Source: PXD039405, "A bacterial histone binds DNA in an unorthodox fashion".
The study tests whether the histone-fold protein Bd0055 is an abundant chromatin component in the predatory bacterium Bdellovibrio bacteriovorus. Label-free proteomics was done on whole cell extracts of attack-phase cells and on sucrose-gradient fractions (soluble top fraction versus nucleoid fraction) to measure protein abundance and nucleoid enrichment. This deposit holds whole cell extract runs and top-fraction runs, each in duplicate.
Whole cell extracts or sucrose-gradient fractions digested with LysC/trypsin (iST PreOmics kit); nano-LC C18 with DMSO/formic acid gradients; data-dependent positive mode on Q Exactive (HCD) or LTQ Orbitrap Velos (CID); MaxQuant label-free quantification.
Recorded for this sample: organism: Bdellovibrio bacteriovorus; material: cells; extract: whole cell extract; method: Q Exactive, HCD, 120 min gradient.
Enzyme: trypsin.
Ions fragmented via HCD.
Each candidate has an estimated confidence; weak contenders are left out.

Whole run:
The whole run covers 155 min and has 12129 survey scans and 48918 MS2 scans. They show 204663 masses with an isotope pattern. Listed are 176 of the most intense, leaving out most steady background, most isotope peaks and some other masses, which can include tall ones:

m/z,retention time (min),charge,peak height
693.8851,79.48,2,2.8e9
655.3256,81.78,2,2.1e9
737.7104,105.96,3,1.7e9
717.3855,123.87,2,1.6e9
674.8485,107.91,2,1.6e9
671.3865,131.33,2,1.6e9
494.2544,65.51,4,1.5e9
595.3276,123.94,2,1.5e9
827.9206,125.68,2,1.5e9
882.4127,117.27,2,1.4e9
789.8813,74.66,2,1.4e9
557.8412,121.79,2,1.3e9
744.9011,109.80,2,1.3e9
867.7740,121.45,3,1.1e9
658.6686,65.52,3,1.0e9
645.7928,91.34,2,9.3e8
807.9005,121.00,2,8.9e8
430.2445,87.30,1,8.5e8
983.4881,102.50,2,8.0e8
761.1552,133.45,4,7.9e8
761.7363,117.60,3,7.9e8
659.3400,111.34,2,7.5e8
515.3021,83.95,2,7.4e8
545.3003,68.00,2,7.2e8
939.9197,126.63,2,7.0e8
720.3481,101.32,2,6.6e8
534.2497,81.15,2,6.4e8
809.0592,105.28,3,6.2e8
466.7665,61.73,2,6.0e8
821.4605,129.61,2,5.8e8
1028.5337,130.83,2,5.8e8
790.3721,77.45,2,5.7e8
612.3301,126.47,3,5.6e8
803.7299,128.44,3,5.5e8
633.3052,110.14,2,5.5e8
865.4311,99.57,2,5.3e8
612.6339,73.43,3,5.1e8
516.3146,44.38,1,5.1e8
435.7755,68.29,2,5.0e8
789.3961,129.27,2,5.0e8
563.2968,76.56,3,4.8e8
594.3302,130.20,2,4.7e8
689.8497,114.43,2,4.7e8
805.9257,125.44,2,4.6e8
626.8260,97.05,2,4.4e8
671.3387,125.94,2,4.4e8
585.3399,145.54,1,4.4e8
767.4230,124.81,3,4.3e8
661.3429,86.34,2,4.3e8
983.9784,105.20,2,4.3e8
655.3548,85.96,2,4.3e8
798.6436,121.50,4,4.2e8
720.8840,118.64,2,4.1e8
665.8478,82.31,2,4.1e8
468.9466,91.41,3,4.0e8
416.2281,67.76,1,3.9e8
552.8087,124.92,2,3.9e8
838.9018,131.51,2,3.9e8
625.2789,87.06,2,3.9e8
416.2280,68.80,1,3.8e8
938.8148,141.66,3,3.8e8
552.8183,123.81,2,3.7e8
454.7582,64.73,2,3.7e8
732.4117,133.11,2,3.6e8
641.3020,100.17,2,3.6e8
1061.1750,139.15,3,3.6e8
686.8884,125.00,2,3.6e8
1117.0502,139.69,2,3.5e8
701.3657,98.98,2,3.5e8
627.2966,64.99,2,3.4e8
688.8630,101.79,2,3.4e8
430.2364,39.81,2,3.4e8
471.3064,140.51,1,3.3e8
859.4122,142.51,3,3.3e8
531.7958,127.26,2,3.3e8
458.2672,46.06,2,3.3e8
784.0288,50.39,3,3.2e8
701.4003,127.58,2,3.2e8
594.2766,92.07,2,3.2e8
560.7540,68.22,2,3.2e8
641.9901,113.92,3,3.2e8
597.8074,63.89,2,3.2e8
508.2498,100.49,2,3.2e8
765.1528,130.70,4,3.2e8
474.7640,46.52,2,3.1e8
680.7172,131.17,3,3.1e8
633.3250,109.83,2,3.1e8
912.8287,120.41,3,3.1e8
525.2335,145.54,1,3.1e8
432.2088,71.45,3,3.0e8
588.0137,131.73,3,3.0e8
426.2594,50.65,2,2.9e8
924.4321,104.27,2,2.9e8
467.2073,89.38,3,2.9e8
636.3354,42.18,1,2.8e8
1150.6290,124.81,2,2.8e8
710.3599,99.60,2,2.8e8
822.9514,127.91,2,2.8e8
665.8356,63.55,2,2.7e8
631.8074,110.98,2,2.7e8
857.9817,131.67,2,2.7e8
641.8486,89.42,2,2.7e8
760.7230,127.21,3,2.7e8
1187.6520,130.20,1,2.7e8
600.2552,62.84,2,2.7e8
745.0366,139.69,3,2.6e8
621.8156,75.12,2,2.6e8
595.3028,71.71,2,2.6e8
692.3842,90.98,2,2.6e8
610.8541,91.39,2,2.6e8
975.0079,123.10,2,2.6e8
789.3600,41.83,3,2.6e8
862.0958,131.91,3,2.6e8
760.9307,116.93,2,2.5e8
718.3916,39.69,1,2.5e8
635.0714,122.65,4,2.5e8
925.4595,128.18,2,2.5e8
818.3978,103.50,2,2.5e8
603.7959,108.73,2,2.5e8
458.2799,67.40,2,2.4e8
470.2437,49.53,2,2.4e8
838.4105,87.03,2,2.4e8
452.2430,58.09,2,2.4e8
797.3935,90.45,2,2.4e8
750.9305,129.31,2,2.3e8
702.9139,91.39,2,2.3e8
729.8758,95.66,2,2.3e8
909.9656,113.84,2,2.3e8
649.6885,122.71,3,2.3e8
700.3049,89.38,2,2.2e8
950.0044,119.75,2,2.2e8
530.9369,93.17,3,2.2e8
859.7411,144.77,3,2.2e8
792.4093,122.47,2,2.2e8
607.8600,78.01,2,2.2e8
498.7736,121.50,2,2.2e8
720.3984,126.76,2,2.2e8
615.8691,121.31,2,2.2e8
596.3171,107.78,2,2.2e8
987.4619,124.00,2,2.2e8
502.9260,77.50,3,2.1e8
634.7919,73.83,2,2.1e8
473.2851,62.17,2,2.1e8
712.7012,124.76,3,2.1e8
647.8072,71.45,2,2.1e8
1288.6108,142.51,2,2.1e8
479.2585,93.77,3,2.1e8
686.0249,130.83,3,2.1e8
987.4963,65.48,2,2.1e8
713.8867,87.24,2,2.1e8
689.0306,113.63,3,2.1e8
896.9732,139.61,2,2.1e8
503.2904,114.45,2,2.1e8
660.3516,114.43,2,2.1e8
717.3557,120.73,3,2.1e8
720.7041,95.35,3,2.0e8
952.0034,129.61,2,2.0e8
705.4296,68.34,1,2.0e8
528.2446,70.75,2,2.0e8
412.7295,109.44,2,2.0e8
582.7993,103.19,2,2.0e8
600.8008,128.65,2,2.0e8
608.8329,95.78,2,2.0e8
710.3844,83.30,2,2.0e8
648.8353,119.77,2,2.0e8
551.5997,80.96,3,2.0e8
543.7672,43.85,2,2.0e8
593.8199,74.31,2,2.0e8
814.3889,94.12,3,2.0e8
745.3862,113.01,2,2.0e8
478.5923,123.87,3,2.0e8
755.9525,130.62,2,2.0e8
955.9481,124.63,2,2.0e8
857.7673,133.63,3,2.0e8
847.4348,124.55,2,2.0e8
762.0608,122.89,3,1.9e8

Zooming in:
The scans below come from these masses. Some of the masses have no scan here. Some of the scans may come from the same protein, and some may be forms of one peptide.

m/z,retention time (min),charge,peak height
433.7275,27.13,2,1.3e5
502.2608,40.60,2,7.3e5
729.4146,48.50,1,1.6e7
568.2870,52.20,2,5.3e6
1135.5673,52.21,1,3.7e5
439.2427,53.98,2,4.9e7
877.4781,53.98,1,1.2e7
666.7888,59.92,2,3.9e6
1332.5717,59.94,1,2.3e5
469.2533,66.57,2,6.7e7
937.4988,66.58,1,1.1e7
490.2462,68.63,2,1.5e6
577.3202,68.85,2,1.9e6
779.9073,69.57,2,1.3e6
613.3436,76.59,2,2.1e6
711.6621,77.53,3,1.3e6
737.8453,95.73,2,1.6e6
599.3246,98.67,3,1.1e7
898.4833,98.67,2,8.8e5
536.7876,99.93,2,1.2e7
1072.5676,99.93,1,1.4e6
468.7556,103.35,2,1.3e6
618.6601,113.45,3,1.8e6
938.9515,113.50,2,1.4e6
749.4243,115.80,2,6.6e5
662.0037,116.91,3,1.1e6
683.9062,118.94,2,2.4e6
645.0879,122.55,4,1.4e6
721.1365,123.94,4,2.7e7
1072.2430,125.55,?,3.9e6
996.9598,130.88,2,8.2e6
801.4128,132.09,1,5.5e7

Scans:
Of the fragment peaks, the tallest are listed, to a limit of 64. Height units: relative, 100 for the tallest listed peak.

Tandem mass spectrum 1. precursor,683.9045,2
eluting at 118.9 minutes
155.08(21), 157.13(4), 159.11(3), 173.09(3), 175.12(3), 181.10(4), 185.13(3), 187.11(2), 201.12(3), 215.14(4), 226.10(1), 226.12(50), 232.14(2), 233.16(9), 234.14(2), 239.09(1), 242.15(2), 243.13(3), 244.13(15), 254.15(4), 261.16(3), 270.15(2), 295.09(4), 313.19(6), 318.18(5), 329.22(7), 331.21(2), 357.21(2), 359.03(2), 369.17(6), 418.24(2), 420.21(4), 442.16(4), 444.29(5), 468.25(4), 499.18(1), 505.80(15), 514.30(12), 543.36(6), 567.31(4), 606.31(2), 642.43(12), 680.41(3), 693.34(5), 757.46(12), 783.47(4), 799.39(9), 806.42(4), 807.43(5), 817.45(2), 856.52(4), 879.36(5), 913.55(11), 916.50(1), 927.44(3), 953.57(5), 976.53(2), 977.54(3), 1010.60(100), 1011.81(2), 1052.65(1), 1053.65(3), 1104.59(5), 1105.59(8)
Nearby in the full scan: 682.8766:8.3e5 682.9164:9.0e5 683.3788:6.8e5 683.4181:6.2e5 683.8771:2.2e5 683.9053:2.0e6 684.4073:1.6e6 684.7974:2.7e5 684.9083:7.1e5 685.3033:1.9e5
Fragment matches:
175.12 y(1)
232.14 y(2)
331.21 y(3)
444.29 y(4)
543.36 y(5)
642.43 y(6)
757.46 y(7)
856.52 y(8)
913.55 y(9)
1010.60 y(10)
505.80 y(10)++
173.09 b(2)
244.13 b(3)
357.21 b(4)
155.08 b(2)-H2O
226.12 b(3)-H2O
329.22 a(4)
254.15 PGV internal
369.17 PGVD internal
468.25 PGVDV internal
567.31 PGVDVV internal
First choice: ATALPGVDVVIVGR
Estimated probability: 99%
Source protein: Exodeoxyribonuclease 7 large subunit (xseA, Q6MR97)
Likely also present: ALQVGIVGLPNVGK [z=2] - b(2) 185.13, b(3) 313.19, y(5) 514.30, y(8) 783.47, y(10) 953.57, y(11) 1052.65

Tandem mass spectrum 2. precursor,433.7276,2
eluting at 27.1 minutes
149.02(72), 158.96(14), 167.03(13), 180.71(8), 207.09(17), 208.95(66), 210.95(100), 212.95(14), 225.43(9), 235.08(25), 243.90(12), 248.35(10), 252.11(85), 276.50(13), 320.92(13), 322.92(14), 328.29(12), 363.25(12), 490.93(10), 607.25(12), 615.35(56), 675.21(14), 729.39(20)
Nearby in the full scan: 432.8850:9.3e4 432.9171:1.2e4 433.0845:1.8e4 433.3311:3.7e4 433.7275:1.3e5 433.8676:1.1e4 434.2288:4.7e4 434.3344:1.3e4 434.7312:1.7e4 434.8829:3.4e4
Fragment matches:
615.35 y(6)
729.39 y(7)
252.11 b(2)
235.08 b(2)-NH3
First choice: HNPATQAK
Estimated probability: 90%
Source protein: Chemotaxis protein CheY (cheY, Q6MM23)

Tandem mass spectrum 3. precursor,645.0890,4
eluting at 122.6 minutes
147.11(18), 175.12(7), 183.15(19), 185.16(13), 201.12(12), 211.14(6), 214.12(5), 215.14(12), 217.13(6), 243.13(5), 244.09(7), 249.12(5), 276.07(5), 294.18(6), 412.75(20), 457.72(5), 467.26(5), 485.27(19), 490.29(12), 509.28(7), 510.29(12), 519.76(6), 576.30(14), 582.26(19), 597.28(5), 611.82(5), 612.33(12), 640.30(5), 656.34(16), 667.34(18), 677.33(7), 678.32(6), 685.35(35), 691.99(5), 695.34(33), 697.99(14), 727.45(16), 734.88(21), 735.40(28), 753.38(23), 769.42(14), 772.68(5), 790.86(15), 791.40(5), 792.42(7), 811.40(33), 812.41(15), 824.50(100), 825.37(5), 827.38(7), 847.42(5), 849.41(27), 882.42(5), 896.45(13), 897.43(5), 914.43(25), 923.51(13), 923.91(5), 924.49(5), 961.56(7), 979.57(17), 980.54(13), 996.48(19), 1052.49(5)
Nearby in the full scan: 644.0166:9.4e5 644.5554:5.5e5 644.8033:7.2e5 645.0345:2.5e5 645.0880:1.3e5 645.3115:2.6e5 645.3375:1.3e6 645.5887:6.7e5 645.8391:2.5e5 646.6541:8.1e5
Fragment matches:
175.12 y(1)
727.45 y(7)
824.50 y(8)
412.75 y(8)++
961.56 y(9)
611.82 y(11)++
685.35 y(12)++
734.88 y(13)++
582.26 b(5)
695.34 b(6)
849.41 b(8)
996.48 b(9)
677.33 b(6)-H2O
667.34 a(6)
294.18 PPV internal
First choice: VHTEDLPGFLVFC[+57.0215]THPPVVTVGR
Estimated probability: 99%
Source protein: Octanoyltransferase (lipB, Q6MPS6)

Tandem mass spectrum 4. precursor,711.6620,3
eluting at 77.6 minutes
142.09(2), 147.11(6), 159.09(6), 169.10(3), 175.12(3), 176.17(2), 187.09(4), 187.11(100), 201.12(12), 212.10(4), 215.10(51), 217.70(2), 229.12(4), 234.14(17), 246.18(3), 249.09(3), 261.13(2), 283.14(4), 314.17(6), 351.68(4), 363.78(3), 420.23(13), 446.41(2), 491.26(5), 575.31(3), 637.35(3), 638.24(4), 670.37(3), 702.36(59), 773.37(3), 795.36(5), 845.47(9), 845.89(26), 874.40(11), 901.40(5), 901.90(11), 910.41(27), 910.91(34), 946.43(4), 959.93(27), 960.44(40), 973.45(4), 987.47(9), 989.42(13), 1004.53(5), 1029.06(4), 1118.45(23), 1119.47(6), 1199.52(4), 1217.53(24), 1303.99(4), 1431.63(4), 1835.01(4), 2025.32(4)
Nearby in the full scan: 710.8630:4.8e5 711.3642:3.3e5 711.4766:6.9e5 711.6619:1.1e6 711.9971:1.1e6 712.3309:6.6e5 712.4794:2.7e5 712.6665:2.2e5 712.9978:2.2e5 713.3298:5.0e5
Fragment matches:
147.11 y(1)
234.14 y(2)
420.23 y(3)
491.26 y(4)
702.36 y(6)
351.68 y(6)++
946.43 y(8)
795.36 y(14)++
845.89 y(15)++
910.41 y(16)++
959.93 y(17)++
215.10 b(2)
314.17 b(3)
987.47 b(9)
1431.63 b(13)
901.40 y(16)-H2O++
901.90 y(16)-NH3++
187.11 a(2)
201.12 VE-CO internal
212.10 PN internal
229.12 VE internal
283.14 PNA internal
159.09 immonium W
960.44 y(17)++ M+1
First choice: DVVETTRGEAEEDPNAWSK
Estimated probability: 99%
Source protein: Adventurous gliding motility protein S (aglS, Q6MPL2)

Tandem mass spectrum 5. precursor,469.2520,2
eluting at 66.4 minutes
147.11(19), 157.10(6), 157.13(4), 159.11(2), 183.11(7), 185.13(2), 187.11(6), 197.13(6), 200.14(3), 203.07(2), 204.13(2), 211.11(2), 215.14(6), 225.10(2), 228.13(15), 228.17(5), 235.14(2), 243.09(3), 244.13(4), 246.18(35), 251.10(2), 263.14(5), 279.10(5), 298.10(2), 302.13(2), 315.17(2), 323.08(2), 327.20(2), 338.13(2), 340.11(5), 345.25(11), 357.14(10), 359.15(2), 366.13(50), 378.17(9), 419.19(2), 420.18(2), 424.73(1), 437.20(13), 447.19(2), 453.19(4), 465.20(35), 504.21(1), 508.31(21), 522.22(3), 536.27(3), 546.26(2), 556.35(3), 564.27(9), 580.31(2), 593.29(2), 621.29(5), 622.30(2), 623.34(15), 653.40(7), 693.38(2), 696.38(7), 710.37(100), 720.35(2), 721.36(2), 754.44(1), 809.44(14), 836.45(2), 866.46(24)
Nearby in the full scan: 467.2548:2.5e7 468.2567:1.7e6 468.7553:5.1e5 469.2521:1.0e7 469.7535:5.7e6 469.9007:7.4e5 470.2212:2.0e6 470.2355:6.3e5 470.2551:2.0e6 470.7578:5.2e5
Fragment matches:
147.11 y(1)
246.18 y(2)
345.25 y(3)
508.31 y(4)
623.34 y(5)
710.37 y(6)
809.44 y(7)
866.46 y(8)
228.13 b(3)
315.17 b(4)
228.17 y(2)-H2O
424.73 y(8)-H2O++
200.14 a(3)
157.10 GV internal
159.11 VS-CO internal
187.11 VS internal
203.07 SD internal
235.14 YV-CO internal
244.13 GVS internal
251.10 DY-CO internal
263.14 YV internal
279.10 DY internal
302.13 VSD internal
359.15 GVSD internal
366.13 SDY internal
378.17 DYV internal
465.20 VSDY internal
First choice: AGVSDYVVK
Estimated probability: 99%
Source protein: Chemotaxis protein CheY (cheY, Q6MM23)

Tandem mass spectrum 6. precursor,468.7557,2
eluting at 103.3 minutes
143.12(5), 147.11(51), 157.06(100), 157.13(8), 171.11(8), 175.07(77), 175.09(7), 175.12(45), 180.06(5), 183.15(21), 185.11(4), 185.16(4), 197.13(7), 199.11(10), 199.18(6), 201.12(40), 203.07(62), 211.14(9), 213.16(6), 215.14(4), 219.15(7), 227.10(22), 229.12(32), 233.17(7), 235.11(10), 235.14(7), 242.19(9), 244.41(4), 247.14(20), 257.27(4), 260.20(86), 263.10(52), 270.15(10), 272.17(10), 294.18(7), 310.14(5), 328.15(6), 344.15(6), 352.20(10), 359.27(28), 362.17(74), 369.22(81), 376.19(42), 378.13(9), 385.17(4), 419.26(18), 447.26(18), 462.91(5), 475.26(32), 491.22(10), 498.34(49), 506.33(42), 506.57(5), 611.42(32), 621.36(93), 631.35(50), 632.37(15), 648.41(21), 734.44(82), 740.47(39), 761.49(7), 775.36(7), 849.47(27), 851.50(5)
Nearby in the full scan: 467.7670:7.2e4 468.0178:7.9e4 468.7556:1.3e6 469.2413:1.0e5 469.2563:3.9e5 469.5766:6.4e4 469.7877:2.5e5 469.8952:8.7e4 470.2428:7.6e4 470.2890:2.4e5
Fragment matches:
147.11 y(1)
260.20 y(2)
359.27 y(3)
506.33 y(4)
621.36 y(5)
734.44 y(6)
849.47 y(7)
203.07 b(2)
242.19 y(2)-H2O
175.07 a(2)
344.15 DID internal
362.17 DFV internal
376.19 IDF internal
491.22 DIDF internal
First choice: SDIDFVLK
Estimated probability: 99%
Source protein: Cell wall surface anchor family protein (Bd0704, Q6MPY4)

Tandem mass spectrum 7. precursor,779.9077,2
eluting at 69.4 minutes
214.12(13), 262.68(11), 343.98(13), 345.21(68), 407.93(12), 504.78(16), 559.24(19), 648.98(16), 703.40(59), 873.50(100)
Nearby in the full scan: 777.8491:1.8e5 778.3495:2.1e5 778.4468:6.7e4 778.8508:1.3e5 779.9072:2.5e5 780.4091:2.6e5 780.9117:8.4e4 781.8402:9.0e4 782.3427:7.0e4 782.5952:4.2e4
Fragment matches:
345.21 y(3)
703.40 y(7)
873.50 y(9)
214.12 b(2)
First choice: VNSDGNVGIGVTTPTK
Estimated probability: 90%
Source protein: Cell wall surface anchor family protein (Bd0704, Q6MPY4)

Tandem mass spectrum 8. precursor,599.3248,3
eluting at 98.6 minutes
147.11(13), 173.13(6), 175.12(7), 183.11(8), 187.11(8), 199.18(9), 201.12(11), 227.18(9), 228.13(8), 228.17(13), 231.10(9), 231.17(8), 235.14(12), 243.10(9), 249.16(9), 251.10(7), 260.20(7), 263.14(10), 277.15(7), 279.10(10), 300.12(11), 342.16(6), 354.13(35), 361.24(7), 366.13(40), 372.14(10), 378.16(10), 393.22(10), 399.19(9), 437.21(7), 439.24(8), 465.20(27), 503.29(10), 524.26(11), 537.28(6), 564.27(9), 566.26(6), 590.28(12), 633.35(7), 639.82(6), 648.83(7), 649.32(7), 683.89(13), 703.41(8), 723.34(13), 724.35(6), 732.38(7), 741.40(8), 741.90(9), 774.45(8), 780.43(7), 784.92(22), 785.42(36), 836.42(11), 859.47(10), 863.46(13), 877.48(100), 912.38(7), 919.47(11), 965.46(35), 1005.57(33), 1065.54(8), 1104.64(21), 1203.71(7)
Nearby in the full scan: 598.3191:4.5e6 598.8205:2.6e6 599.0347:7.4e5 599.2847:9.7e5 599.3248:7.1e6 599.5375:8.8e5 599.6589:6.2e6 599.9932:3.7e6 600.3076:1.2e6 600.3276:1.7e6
Compared with scan 5, the neutral mass is about 858.46 Da heavier. Recurring here: that scan's b(3) and y(1). Moved by the same mass: that scan's y(2) to 1104.64 (y(10) here), y(3) to 1203.71 (y(11) here).
Fragment matches:
147.11 y(1)
260.20 y(2)
361.24 y(3)
633.35 y(6)
780.43 y(7)
877.48 y(8)
439.24 y(8)++
1005.57 y(9)
503.29 y(9)++
1104.64 y(10)
1203.71 y(11)
683.89 y(12)++
741.40 y(13)++
784.92 y(14)++
228.13 b(3)
859.47 y(8)-H2O
366.13 SDY internal
378.16 DYV internal
465.20 VSDY internal
741.90 y(13)++ M+1
785.42 y(14)++ M+1
First choice: AGVSDYVVKPFNSATLK
Estimated probability: 99%
Source protein: Chemotaxis protein CheY (cheY, Q6MM23)

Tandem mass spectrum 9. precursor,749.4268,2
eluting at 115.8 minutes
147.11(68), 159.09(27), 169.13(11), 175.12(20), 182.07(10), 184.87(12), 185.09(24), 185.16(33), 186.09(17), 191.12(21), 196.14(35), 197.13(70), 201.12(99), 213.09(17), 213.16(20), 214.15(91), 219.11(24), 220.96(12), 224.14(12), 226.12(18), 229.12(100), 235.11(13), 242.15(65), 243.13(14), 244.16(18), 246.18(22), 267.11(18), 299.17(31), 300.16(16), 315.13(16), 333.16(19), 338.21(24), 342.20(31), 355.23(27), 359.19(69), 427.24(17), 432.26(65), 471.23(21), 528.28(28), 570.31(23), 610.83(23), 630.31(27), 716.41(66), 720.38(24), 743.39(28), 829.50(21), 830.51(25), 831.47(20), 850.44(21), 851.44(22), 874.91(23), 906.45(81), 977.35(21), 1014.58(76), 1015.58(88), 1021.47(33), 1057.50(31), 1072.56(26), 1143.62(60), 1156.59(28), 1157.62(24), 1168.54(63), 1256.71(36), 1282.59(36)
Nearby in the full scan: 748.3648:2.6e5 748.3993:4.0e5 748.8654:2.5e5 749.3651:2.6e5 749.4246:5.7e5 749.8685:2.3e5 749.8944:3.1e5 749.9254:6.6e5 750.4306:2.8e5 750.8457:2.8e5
Fragment matches:
147.11 y(1)
246.18 y(2)
432.26 y(3)
716.41 y(6)
829.50 y(7)
1014.58 y(9)
1143.62 y(10)
1256.71 y(11)
242.15 b(2)
355.23 b(3)
224.14 b(2)-H2O
338.21 b(3)-NH3
214.15 a(2)
299.17 GQI internal
300.16 LEG internal
315.13 EGQ internal
471.23 GQVW internal
159.09 immonium W
1015.58 y(9) M+1
First choice: QLLEGQIGQVWVK
Estimated probability: 99%
Source protein: Exodeoxyribonuclease 7 large subunit (xseA, Q6MR97)

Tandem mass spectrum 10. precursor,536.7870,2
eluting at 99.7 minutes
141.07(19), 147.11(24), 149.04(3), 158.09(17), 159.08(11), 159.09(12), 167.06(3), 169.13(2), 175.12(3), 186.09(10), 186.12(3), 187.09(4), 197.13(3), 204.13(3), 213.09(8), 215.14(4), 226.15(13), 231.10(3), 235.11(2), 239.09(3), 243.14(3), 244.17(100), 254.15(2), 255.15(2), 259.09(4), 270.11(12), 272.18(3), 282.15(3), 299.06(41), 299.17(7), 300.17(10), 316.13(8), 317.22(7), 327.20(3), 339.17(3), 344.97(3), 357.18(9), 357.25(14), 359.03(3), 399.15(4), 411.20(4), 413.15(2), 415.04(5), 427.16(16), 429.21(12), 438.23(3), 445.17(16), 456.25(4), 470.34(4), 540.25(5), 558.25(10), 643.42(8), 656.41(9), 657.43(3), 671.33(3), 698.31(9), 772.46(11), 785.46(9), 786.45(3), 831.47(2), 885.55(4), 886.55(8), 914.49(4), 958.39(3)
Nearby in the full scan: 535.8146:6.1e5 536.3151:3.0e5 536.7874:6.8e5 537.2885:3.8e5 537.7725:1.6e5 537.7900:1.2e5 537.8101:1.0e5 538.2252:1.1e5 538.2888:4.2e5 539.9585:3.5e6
Fragment matches:
147.11 y(1)
244.17 y(2)
357.25 y(3)
470.34 y(4)
656.41 y(5)
785.46 y(6)
914.49 y(7)
159.08 b(2)
226.15 y(2)-H2O
141.07 b(2)-H2O
270.11 b(3)-H2O
399.15 b(4)-H2O
698.31 b(6)-H2O
213.09 TE-H2O internal
231.10 TE internal
259.09 EE internal
272.18 WL-CO internal
300.17 WL internal
316.13 EW internal
411.20 EWL-H2O internal
429.21 EWL internal
558.25 EEWL internal
159.09 immonium W
First choice: GTEEWLIPK
Estimated probability: 99%
Source protein: Adventurous gliding motility protein S (aglS, Q6MPL2)
Likely also present: NALEINVLGK [z=2] - b(2) 186.09, y(2) 204.13, b(3) 299.17, y(3) 317.22, y(7) 772.46, y(8) 885.55

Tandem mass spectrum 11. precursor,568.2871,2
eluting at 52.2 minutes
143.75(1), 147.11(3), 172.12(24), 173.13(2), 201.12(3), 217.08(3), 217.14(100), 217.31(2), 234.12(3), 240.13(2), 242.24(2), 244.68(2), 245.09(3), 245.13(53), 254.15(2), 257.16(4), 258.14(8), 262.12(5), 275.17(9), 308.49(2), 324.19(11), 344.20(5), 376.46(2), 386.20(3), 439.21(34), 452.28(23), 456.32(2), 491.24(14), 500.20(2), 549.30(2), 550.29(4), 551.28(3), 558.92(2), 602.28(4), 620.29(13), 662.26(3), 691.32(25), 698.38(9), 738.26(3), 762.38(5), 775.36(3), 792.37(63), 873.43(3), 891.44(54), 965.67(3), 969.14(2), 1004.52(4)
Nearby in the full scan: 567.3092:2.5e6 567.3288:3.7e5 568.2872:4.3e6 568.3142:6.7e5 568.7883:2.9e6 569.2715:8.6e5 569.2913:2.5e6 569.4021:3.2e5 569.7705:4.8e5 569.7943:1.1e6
Fragment matches:
147.11 y(1)
275.17 y(2)
491.24 y(4)
620.29 y(5)
691.32 y(6)
792.37 y(7)
891.44 y(8)
1004.52 y(9)
245.13 b(2)
344.20 b(3)
257.16 y(2)-H2O
258.14 y(2)-NH3
386.20 y(3)-H2O
602.28 y(5)-H2O
873.43 y(8)-H2O
217.14 a(2)
173.13 VT-CO internal
201.12 VT internal
217.08 ES internal
First choice: MLVTAESEQK
Estimated probability: 99%
Source protein: Chemotaxis protein CheY (cheY, Q6MM23)

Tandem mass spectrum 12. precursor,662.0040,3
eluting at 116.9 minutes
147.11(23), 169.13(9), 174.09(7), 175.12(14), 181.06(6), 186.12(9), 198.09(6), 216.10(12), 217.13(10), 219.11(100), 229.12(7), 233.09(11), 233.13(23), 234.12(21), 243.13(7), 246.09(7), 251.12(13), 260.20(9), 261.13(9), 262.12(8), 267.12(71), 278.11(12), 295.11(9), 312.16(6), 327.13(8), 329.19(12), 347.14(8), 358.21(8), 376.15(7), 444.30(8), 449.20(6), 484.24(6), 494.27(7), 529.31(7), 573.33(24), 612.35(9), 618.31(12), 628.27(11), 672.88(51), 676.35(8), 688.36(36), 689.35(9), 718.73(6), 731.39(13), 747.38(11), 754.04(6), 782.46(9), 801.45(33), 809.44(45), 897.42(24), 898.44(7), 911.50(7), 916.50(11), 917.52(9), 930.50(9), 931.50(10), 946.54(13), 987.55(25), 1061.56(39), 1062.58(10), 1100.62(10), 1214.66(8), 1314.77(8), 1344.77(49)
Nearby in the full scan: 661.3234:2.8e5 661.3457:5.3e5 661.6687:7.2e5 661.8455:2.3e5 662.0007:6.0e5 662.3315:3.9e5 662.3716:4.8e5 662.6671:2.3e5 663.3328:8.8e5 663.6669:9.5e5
Fragment matches: none
First choice: no reliable match

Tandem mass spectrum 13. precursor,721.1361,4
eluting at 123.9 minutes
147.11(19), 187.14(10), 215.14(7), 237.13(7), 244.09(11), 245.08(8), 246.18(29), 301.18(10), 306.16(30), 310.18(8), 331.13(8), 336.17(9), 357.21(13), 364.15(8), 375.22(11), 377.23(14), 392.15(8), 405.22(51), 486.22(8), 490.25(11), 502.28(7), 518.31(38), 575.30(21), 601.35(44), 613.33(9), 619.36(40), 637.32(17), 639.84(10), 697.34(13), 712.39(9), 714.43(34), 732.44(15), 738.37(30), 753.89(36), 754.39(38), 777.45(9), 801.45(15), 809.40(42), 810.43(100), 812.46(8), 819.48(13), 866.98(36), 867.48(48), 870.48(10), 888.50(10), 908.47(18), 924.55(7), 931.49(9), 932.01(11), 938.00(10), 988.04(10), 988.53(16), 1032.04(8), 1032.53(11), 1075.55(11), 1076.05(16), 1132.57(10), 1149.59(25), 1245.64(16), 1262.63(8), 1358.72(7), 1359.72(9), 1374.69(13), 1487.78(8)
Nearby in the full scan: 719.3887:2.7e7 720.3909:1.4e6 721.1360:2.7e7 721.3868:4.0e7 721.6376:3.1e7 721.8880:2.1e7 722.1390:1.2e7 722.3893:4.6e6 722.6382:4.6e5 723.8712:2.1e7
Fragment matches:
147.11 y(1)
246.18 y(2)
375.22 y(3)
490.25 y(4)
637.32 y(5)
738.37 y(6)
809.40 y(7)
908.47 y(8)
639.84 y(11)++
697.34 y(12)++
753.89 y(13)++
810.43 y(14)++
866.98 y(15)++
931.49 y(16)++
988.53 y(17)++
1032.04 y(18)++
1075.55 y(19)++
306.16 b(3)
405.22 b(4)
518.31 b(5)
619.36 b(6)
310.18 b(6)++
732.44 b(7)
1149.59 b(11)
575.30 b(11)++
938.00 b(17)++
357.21 y(3)-H2O
601.35 b(6)-H2O
301.18 b(6)-H2O++
714.43 b(7)-H2O
888.50 b(9)-H2O
1245.64 b(12)-NH3
1358.72 b(13)-NH3
377.23 a(4)
187.14 IT-CO internal
215.14 IT internal
237.13 HV internal
244.09 NE internal
245.08 DE internal
331.13 SNE internal
364.15 TFD internal
392.15 FDE internal
754.39 y(13)++ M+1
867.48 y(15)++ M+1
1032.53 y(18)++ M+1
1076.05 y(19)++ M+1
1359.72 b(13)-NH3 M+1
First choice: PAHVITISSNEILLDRDVVATFDEVK
Estimated probability: 99%
Source protein: Adventurous gliding motility protein S (aglS, Q6MPL2)

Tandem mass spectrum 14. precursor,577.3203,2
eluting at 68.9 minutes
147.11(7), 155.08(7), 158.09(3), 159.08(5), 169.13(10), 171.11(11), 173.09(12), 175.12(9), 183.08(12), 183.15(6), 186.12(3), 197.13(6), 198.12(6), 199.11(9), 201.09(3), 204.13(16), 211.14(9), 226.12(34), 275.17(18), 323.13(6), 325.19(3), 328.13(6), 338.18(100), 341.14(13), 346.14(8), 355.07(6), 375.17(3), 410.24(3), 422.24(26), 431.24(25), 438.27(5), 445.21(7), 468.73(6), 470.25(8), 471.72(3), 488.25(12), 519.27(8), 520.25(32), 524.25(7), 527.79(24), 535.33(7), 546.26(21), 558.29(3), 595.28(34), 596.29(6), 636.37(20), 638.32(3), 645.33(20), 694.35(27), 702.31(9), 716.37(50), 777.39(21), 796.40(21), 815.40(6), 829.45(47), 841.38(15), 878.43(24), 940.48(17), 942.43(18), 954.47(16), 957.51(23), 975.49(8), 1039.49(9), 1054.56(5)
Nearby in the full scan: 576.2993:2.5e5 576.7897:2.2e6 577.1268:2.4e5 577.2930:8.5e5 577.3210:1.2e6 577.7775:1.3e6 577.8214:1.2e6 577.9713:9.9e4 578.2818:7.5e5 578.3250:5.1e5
Fragment matches:
175.12 y(1)
431.24 y(4)
546.26 y(5)
645.33 y(6)
716.37 y(7)
829.45 y(8)
957.51 y(9)
1054.56 y(10)
527.79 y(10)++
197.13 b(2)
325.19 b(3)
438.27 b(4)
158.09 y(1)-NH3
940.48 y(9)-NH3
470.25 y(9)-H2O++
519.27 y(10)-NH3++
169.13 a(2)
410.24 PQLA internal
First choice: VPQLAVDAQGR
Estimated probability: 99%
Source protein: Cell wall surface anchor family protein (Bd0704, Q6MPY4)
Likely also present: EAGTC[+57.0215]TIFAGK [z=2] - y(1) 147.11, b(2) 201.09, y(2) 204.13, y(3) 275.17, y(4) 422.24, y(5) 535.33, y(6) 636.37, y(7) 796.40, y(9) 954.47

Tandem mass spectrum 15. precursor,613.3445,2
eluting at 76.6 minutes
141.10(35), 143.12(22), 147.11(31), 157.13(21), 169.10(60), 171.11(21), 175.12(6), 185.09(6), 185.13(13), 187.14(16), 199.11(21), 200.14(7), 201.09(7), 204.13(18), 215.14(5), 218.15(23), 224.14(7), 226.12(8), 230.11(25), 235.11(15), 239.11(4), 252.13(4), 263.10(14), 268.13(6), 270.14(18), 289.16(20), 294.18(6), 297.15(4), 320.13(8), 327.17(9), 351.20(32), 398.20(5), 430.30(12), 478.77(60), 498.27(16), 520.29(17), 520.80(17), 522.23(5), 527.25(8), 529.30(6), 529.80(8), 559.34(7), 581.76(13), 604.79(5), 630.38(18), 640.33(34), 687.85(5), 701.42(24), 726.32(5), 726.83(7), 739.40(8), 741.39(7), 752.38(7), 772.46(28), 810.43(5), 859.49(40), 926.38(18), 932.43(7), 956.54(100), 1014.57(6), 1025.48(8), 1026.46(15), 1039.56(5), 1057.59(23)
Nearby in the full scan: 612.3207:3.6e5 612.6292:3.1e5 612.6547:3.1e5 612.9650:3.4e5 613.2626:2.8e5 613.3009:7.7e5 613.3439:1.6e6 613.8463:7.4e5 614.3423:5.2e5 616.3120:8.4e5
Fragment matches:
147.11 y(1)
218.15 y(2)
430.30 y(4)
559.34 y(5)
630.38 y(6)
701.42 y(7)
772.46 y(8)
859.49 y(9)
956.54 y(10)
478.77 y(10)++
1057.59 y(11)
529.30 y(11)++
169.10 b(2)
270.14 b(3)
200.14 y(2)-H2O
520.29 y(11)-H2O++
252.13 b(3)-H2O
141.10 a(2)
143.12 VA-CO internal
171.11 VA internal
185.09 PS internal
199.11 PT internal
201.09 AE internal
230.11 SAA internal
327.17 PSAA internal
398.20 PSAAA internal
527.25 PSAAAE internal
520.80 y(11)-H2O++ M+1
529.80 y(11)++ M+1
First choice: APTPSAAAELVAK
Estimated probability: 99%
Source protein: Exodeoxyribonuclease 7 large subunit (xseA, Q6MR97)

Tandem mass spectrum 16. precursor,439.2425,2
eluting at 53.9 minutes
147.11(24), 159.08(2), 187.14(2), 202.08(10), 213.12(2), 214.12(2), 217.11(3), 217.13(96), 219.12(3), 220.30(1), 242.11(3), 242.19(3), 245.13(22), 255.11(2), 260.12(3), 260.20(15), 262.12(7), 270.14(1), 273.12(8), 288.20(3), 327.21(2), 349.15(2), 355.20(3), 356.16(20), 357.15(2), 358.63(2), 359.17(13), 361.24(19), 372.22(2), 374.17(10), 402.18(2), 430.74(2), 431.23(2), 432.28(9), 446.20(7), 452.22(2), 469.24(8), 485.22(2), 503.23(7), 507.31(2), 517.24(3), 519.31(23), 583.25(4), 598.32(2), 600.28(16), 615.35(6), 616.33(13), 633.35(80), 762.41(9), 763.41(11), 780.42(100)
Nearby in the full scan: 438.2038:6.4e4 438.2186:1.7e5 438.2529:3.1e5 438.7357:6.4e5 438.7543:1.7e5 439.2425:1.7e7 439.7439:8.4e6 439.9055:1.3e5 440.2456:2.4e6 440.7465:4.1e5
Against scan 8, this peptide measures about 918.48 Da lighter. Recurring here: scan 8's y(1), y(2), y(3), y(6) and y(7).
Fragment matches:
147.11 y(1)
260.20 y(2)
361.24 y(3)
432.28 y(4)
519.31 y(5)
633.35 y(6)
780.42 y(7)
245.13 b(2)
359.17 b(3)
446.20 b(4)
517.24 b(5)
242.19 y(2)-H2O
615.35 y(6)-H2O
616.33 y(6)-NH3
762.41 y(7)-H2O
600.28 b(6)-H2O
217.13 a(2)
159.08 SA internal
202.08 NS internal
242.11 SAT-H2O internal
255.11 NSA-H2O internal
260.12 SAT internal
262.12 FN internal
273.12 NSA internal
374.17 NSAT internal
First choice: PFNSATLK
Estimated probability: 99%
Source protein: Chemotaxis protein CheY (cheY, Q6MM23)

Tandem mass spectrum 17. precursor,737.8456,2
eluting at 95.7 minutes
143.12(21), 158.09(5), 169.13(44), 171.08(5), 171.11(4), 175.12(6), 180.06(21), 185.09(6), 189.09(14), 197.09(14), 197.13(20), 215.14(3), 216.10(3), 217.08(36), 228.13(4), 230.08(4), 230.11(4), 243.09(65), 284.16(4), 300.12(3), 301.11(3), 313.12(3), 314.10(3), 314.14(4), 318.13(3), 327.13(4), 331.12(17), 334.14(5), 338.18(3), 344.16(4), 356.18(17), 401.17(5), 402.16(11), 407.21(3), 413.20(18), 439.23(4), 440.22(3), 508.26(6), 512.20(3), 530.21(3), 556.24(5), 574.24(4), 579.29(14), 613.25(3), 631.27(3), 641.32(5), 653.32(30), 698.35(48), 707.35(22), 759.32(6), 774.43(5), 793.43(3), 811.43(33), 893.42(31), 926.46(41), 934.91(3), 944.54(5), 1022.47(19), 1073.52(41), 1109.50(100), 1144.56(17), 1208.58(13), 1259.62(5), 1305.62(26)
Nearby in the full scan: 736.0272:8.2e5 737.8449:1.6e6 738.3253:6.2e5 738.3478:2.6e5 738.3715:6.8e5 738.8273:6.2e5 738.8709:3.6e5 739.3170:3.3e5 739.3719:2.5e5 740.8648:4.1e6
Fragment matches:
175.12 y(1)
338.18 y(2)
439.23 y(3)
641.32 y(5)
698.35 y(6)
811.43 y(7)
926.46 y(8)
1073.52 y(9)
1144.56 y(10)
217.08 b(2)
331.12 b(3)
402.16 b(4)
158.09 y(1)-NH3
793.43 y(7)-H2O
313.12 b(3)-H2O
314.10 b(3)-NH3
759.32 b(7)-H2O
189.09 a(2)
301.11 DNA internal
334.14 AFD internal
First choice: TDNAFDLGTTTYR
Estimated probability: 99%
Source protein: Cell wall surface anchor family protein (Bd0704, Q6MPY4)
Likely also present: AVPVSEWQATMTR [z=2] - b(2) 171.11, y(3) 407.21, y(4) 508.26, y(5) 579.29, y(6) 707.35, y(7) 893.42, y(8) 1022.47, y(9) 1109.50, y(10) 1208.58, y(11) 1305.62

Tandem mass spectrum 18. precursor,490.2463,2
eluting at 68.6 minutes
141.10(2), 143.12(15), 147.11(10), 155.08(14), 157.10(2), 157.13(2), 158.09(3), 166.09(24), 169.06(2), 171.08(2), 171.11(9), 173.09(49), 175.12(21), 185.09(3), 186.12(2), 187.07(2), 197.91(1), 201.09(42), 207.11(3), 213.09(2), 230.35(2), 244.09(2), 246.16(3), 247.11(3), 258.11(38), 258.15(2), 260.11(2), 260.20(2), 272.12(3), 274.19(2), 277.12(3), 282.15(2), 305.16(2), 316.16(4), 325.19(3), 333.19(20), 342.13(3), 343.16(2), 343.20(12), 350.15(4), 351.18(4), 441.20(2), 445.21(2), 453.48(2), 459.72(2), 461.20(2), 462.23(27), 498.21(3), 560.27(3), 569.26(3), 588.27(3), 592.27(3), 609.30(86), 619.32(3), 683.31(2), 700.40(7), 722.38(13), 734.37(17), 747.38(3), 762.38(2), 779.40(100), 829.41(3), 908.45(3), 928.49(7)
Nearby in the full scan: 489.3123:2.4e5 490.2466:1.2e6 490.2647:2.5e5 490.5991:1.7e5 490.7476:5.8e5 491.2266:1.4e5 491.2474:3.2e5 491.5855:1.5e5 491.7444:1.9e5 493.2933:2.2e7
Fragment matches:
175.12 y(1)
246.16 y(2)
333.19 y(3)
462.23 y(4)
609.30 y(5)
305.16 y(5)++
722.38 y(6)
779.40 y(7)
908.45 y(8)
201.09 b(2)
258.11 b(3)
158.09 y(1)-NH3
316.16 y(3)-NH3
592.27 y(5)-NH3
762.38 y(7)-NH3
173.09 a(2)
143.12 GL-CO internal
169.06 EG-H2O internal
171.11 GL internal
187.07 EG internal
277.12 FE internal
First choice: AEGLFESAR
Estimated probability: 99%
Source protein: Exodeoxyribonuclease 7 large subunit (xseA, Q6MR97)

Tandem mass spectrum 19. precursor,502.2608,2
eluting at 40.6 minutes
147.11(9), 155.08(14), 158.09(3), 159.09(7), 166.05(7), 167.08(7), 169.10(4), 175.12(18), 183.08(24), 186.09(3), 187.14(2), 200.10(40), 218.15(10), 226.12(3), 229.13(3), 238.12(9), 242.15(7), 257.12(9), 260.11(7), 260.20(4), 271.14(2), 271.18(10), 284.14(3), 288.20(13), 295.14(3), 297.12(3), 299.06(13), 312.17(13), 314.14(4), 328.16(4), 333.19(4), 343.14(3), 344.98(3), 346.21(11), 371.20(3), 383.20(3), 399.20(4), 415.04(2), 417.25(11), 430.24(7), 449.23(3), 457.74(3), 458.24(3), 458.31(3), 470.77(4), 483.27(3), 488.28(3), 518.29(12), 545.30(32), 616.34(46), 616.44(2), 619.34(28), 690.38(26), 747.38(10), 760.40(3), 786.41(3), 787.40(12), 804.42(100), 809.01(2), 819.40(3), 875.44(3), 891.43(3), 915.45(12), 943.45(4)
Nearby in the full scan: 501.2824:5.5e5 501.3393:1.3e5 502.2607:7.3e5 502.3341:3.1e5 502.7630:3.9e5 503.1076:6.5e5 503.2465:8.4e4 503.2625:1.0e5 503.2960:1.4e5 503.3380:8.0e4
Fragment matches:
175.12 y(1)
288.20 y(2)
417.25 y(3)
518.29 y(4)
619.34 y(5)
690.38 y(6)
804.42 y(7)
200.10 b(2)
314.14 b(3)
158.09 y(1)-NH3
271.18 y(2)-NH3
786.41 y(7)-H2O
787.40 y(7)-NH3
915.45 y(8)-NH3
457.74 y(8)-H2O++
183.08 b(2)-NH3
297.12 b(3)-NH3
186.09 NA internal
458.24 y(8)-H2O++ M+1
First choice: AQNATTELR
Estimated probability: 99%
Source protein: Cell wall surface anchor family protein (Bd0704, Q6MPY4)

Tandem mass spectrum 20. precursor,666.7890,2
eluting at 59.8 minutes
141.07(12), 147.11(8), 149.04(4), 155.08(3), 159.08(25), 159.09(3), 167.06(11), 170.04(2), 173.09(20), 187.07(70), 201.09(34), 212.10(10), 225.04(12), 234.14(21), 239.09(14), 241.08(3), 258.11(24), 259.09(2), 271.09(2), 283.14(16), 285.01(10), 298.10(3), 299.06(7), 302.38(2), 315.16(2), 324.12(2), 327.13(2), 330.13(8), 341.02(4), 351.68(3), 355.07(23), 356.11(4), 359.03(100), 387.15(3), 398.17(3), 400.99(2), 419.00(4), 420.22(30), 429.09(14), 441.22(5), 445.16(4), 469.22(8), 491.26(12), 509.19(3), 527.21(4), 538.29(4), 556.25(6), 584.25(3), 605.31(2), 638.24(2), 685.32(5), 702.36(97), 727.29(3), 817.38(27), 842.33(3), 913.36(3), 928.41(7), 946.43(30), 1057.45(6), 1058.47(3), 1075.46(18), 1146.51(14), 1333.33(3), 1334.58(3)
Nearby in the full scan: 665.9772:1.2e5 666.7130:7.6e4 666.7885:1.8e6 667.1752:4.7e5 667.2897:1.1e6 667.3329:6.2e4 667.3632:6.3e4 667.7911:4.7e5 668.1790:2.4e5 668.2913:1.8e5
Compared with scan 4, this peptide measures about 800.40 Da lighter. Shared peaks include that scan's y(1), y(2), y(3), y(4), y(6), y(6)++ and y(8). Shifted by that mass: that scan's b(9) to 187.07 (b(2) here).
Fragment matches:
147.11 y(1)
234.14 y(2)
420.22 y(3)
491.26 y(4)
605.31 y(5)
702.36 y(6)
351.68 y(6)++
817.38 y(7)
946.43 y(8)
1075.46 y(9)
1146.51 y(10)
187.07 b(2)
258.11 b(3)
387.15 b(4)
842.33 b(8)
913.36 b(9)
685.32 y(6)-NH3
928.41 y(8)-H2O
1057.45 y(9)-H2O
159.08 a(2)
173.09 EA-CO internal
201.09 EA internal
212.10 PN internal
241.08 EE-H2O internal
259.09 EE internal
283.14 PNA internal
327.13 DPN internal
330.13 EAE internal
398.17 DPNA internal
445.16 AEED internal
469.22 PNAW internal
556.25 PNAWS internal
First choice: GEAEEDPNAWSK
Estimated probability: 99%
Source protein: Adventurous gliding motility protein S (aglS, Q6MPL2)

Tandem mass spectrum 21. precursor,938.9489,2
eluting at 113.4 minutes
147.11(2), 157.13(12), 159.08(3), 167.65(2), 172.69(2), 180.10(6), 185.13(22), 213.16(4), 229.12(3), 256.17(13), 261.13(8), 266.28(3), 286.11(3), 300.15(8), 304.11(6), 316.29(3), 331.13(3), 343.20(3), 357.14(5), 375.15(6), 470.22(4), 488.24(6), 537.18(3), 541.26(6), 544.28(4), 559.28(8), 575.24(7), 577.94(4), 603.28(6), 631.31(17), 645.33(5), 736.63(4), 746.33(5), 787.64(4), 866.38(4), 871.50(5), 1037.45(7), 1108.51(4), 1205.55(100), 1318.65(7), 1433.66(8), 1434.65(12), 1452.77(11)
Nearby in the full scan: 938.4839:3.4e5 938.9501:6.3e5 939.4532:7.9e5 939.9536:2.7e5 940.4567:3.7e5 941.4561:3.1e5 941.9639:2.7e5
Fragment matches:
147.11 y(1)
544.28 y(4)
631.31 y(5)
746.33 y(6)
1037.45 y(9)
1108.51 y(10)
1205.55 y(11)
603.28 y(11)++
1318.65 y(12)
1433.66 y(13)
185.13 b(2)
256.17 b(3)
343.20 b(4)
559.28 b(6)
541.26 b(6)-H2O
157.13 a(2)
159.08 AS internal
229.12 DL internal
286.11 STD-H2O internal
304.11 STD internal
375.15 ASTD internal
575.24 PAGAYD internal
First choice: ALASTDLPAGAYDSSYFK
Estimated probability: 99%
Source protein: Cell wall surface anchor family protein (Bd0704, Q6MPY4)

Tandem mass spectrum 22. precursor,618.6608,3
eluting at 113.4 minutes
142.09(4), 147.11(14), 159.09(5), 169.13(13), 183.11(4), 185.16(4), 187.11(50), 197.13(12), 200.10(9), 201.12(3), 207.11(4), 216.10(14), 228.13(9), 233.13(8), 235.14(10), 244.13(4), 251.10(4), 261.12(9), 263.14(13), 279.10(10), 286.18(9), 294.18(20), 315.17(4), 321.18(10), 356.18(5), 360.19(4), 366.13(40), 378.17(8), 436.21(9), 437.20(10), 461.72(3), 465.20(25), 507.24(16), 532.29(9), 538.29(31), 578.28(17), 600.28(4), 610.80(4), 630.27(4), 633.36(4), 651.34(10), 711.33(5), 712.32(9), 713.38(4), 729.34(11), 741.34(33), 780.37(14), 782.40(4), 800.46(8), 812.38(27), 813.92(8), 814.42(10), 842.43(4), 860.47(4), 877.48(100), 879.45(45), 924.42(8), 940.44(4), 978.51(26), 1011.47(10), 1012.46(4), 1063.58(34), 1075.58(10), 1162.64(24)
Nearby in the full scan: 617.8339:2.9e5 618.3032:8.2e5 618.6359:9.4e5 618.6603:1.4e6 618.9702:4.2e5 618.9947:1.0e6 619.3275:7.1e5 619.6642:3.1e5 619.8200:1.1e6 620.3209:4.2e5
Fragment matches:
147.11 y(1)
633.36 y(6)
877.48 y(8)
1063.58 y(9)
532.29 y(9)++
1162.64 y(10)
813.92 y(14)++
228.13 b(3)
315.17 b(4)
244.13 GVS internal
286.18 ATL internal
366.13 SDY internal
378.17 DYV internal
465.20 VSDY internal
First choice: AGVSDYVVK[+58.0055]PFNSATLK
Estimated probability: 40%
Source protein: Chemotaxis protein CheY (cheY, Q6MM23), if the peptide is right

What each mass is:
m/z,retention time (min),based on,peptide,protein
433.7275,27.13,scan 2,HNPATQAK,cheY
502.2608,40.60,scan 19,AQNATTELR,Cell wall surface anchor family protein (Q6MPY4)
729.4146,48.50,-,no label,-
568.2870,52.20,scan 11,MLVTAESEQK,cheY
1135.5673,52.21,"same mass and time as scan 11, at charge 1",MLVTAESEQK,cheY
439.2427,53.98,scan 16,PFNSATLK,cheY
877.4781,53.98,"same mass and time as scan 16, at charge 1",PFNSATLK,cheY
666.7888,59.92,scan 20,GEAEEDPNAWSK,aglS
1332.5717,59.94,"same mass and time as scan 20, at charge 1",GEAEEDPNAWSK,aglS
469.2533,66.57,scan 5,AGVSDYVVK,cheY
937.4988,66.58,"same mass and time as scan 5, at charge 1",AGVSDYVVK,cheY
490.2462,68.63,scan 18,AEGLFESAR,xseA
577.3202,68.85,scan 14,VPQLAVDAQGR,Cell wall surface anchor family protein (Q6MPY4)
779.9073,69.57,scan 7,VNSDGNVGIGVTTPTK,Cell wall surface anchor family protein (Q6MPY4)
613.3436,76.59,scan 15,APTPSAAAELVAK,xseA
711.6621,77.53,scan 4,DVVETTRGEAEEDPNAWSK,aglS
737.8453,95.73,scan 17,TDNAFDLGTTTYR,Cell wall surface anchor family protein (Q6MPY4)
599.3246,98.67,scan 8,AGVSDYVVKPFNSATLK,cheY
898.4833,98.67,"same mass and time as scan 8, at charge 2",AGVSDYVVKPFNSATLK,cheY
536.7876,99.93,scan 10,GTEEWLIPK,aglS
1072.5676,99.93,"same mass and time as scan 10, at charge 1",GTEEWLIPK,aglS
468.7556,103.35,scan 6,SDIDFVLK,Cell wall surface anchor family protein (Q6MPY4)
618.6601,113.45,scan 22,AGVSDYVVK[+58.0055]PFNSATLK (only a guess),"cheY, if the peptide is right"
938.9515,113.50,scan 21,ALASTDLPAGAYDSSYFK,Cell wall surface anchor family protein (Q6MPY4)
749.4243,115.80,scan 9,QLLEGQIGQVWVK,xseA
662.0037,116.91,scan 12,no label,-
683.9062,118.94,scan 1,ATALPGVDVVIVGR,xseA
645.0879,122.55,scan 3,VHTEDLPGFLVFC[+57.0215]THPPVVTVGR,lipB
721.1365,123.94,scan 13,PAHVITISSNEILLDRDVVATFDEVK,aglS
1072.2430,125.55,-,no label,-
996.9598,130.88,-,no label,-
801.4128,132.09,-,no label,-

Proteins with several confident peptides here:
- Scans 1, 9, 15 and 18: 4 peptides of Exodeoxyribonuclease 7 large subunit (xseA, Q6MR97). These scans cover residues 46-58, 148-156, 217-230 and 278-290 of its 468 residues.
- Scans 2, 5, 8, 11 and 16: 5 peptides of Chemotaxis protein CheY (cheY, Q6MM23). These scans cover residues 102-111, 119-135 and 145-152 of its 154 residues. Scan 22 may belong here too.
- Scans 4, 10, 13 and 20: 4 peptides of Adventurous gliding motility protein S (aglS, Q6MPL2). These scans cover residues 75-109 and 135-153 of its 196 residues.
- Scans 6, 7, 14, 17, 19 and 21: 6 peptides of Cell wall surface anchor family protein (Bd0704, Q6MPY4). These scans cover residues 219-226, 522-532, 677-694, 829-837, 916-931 and 1204-1216 of its 1365 residues.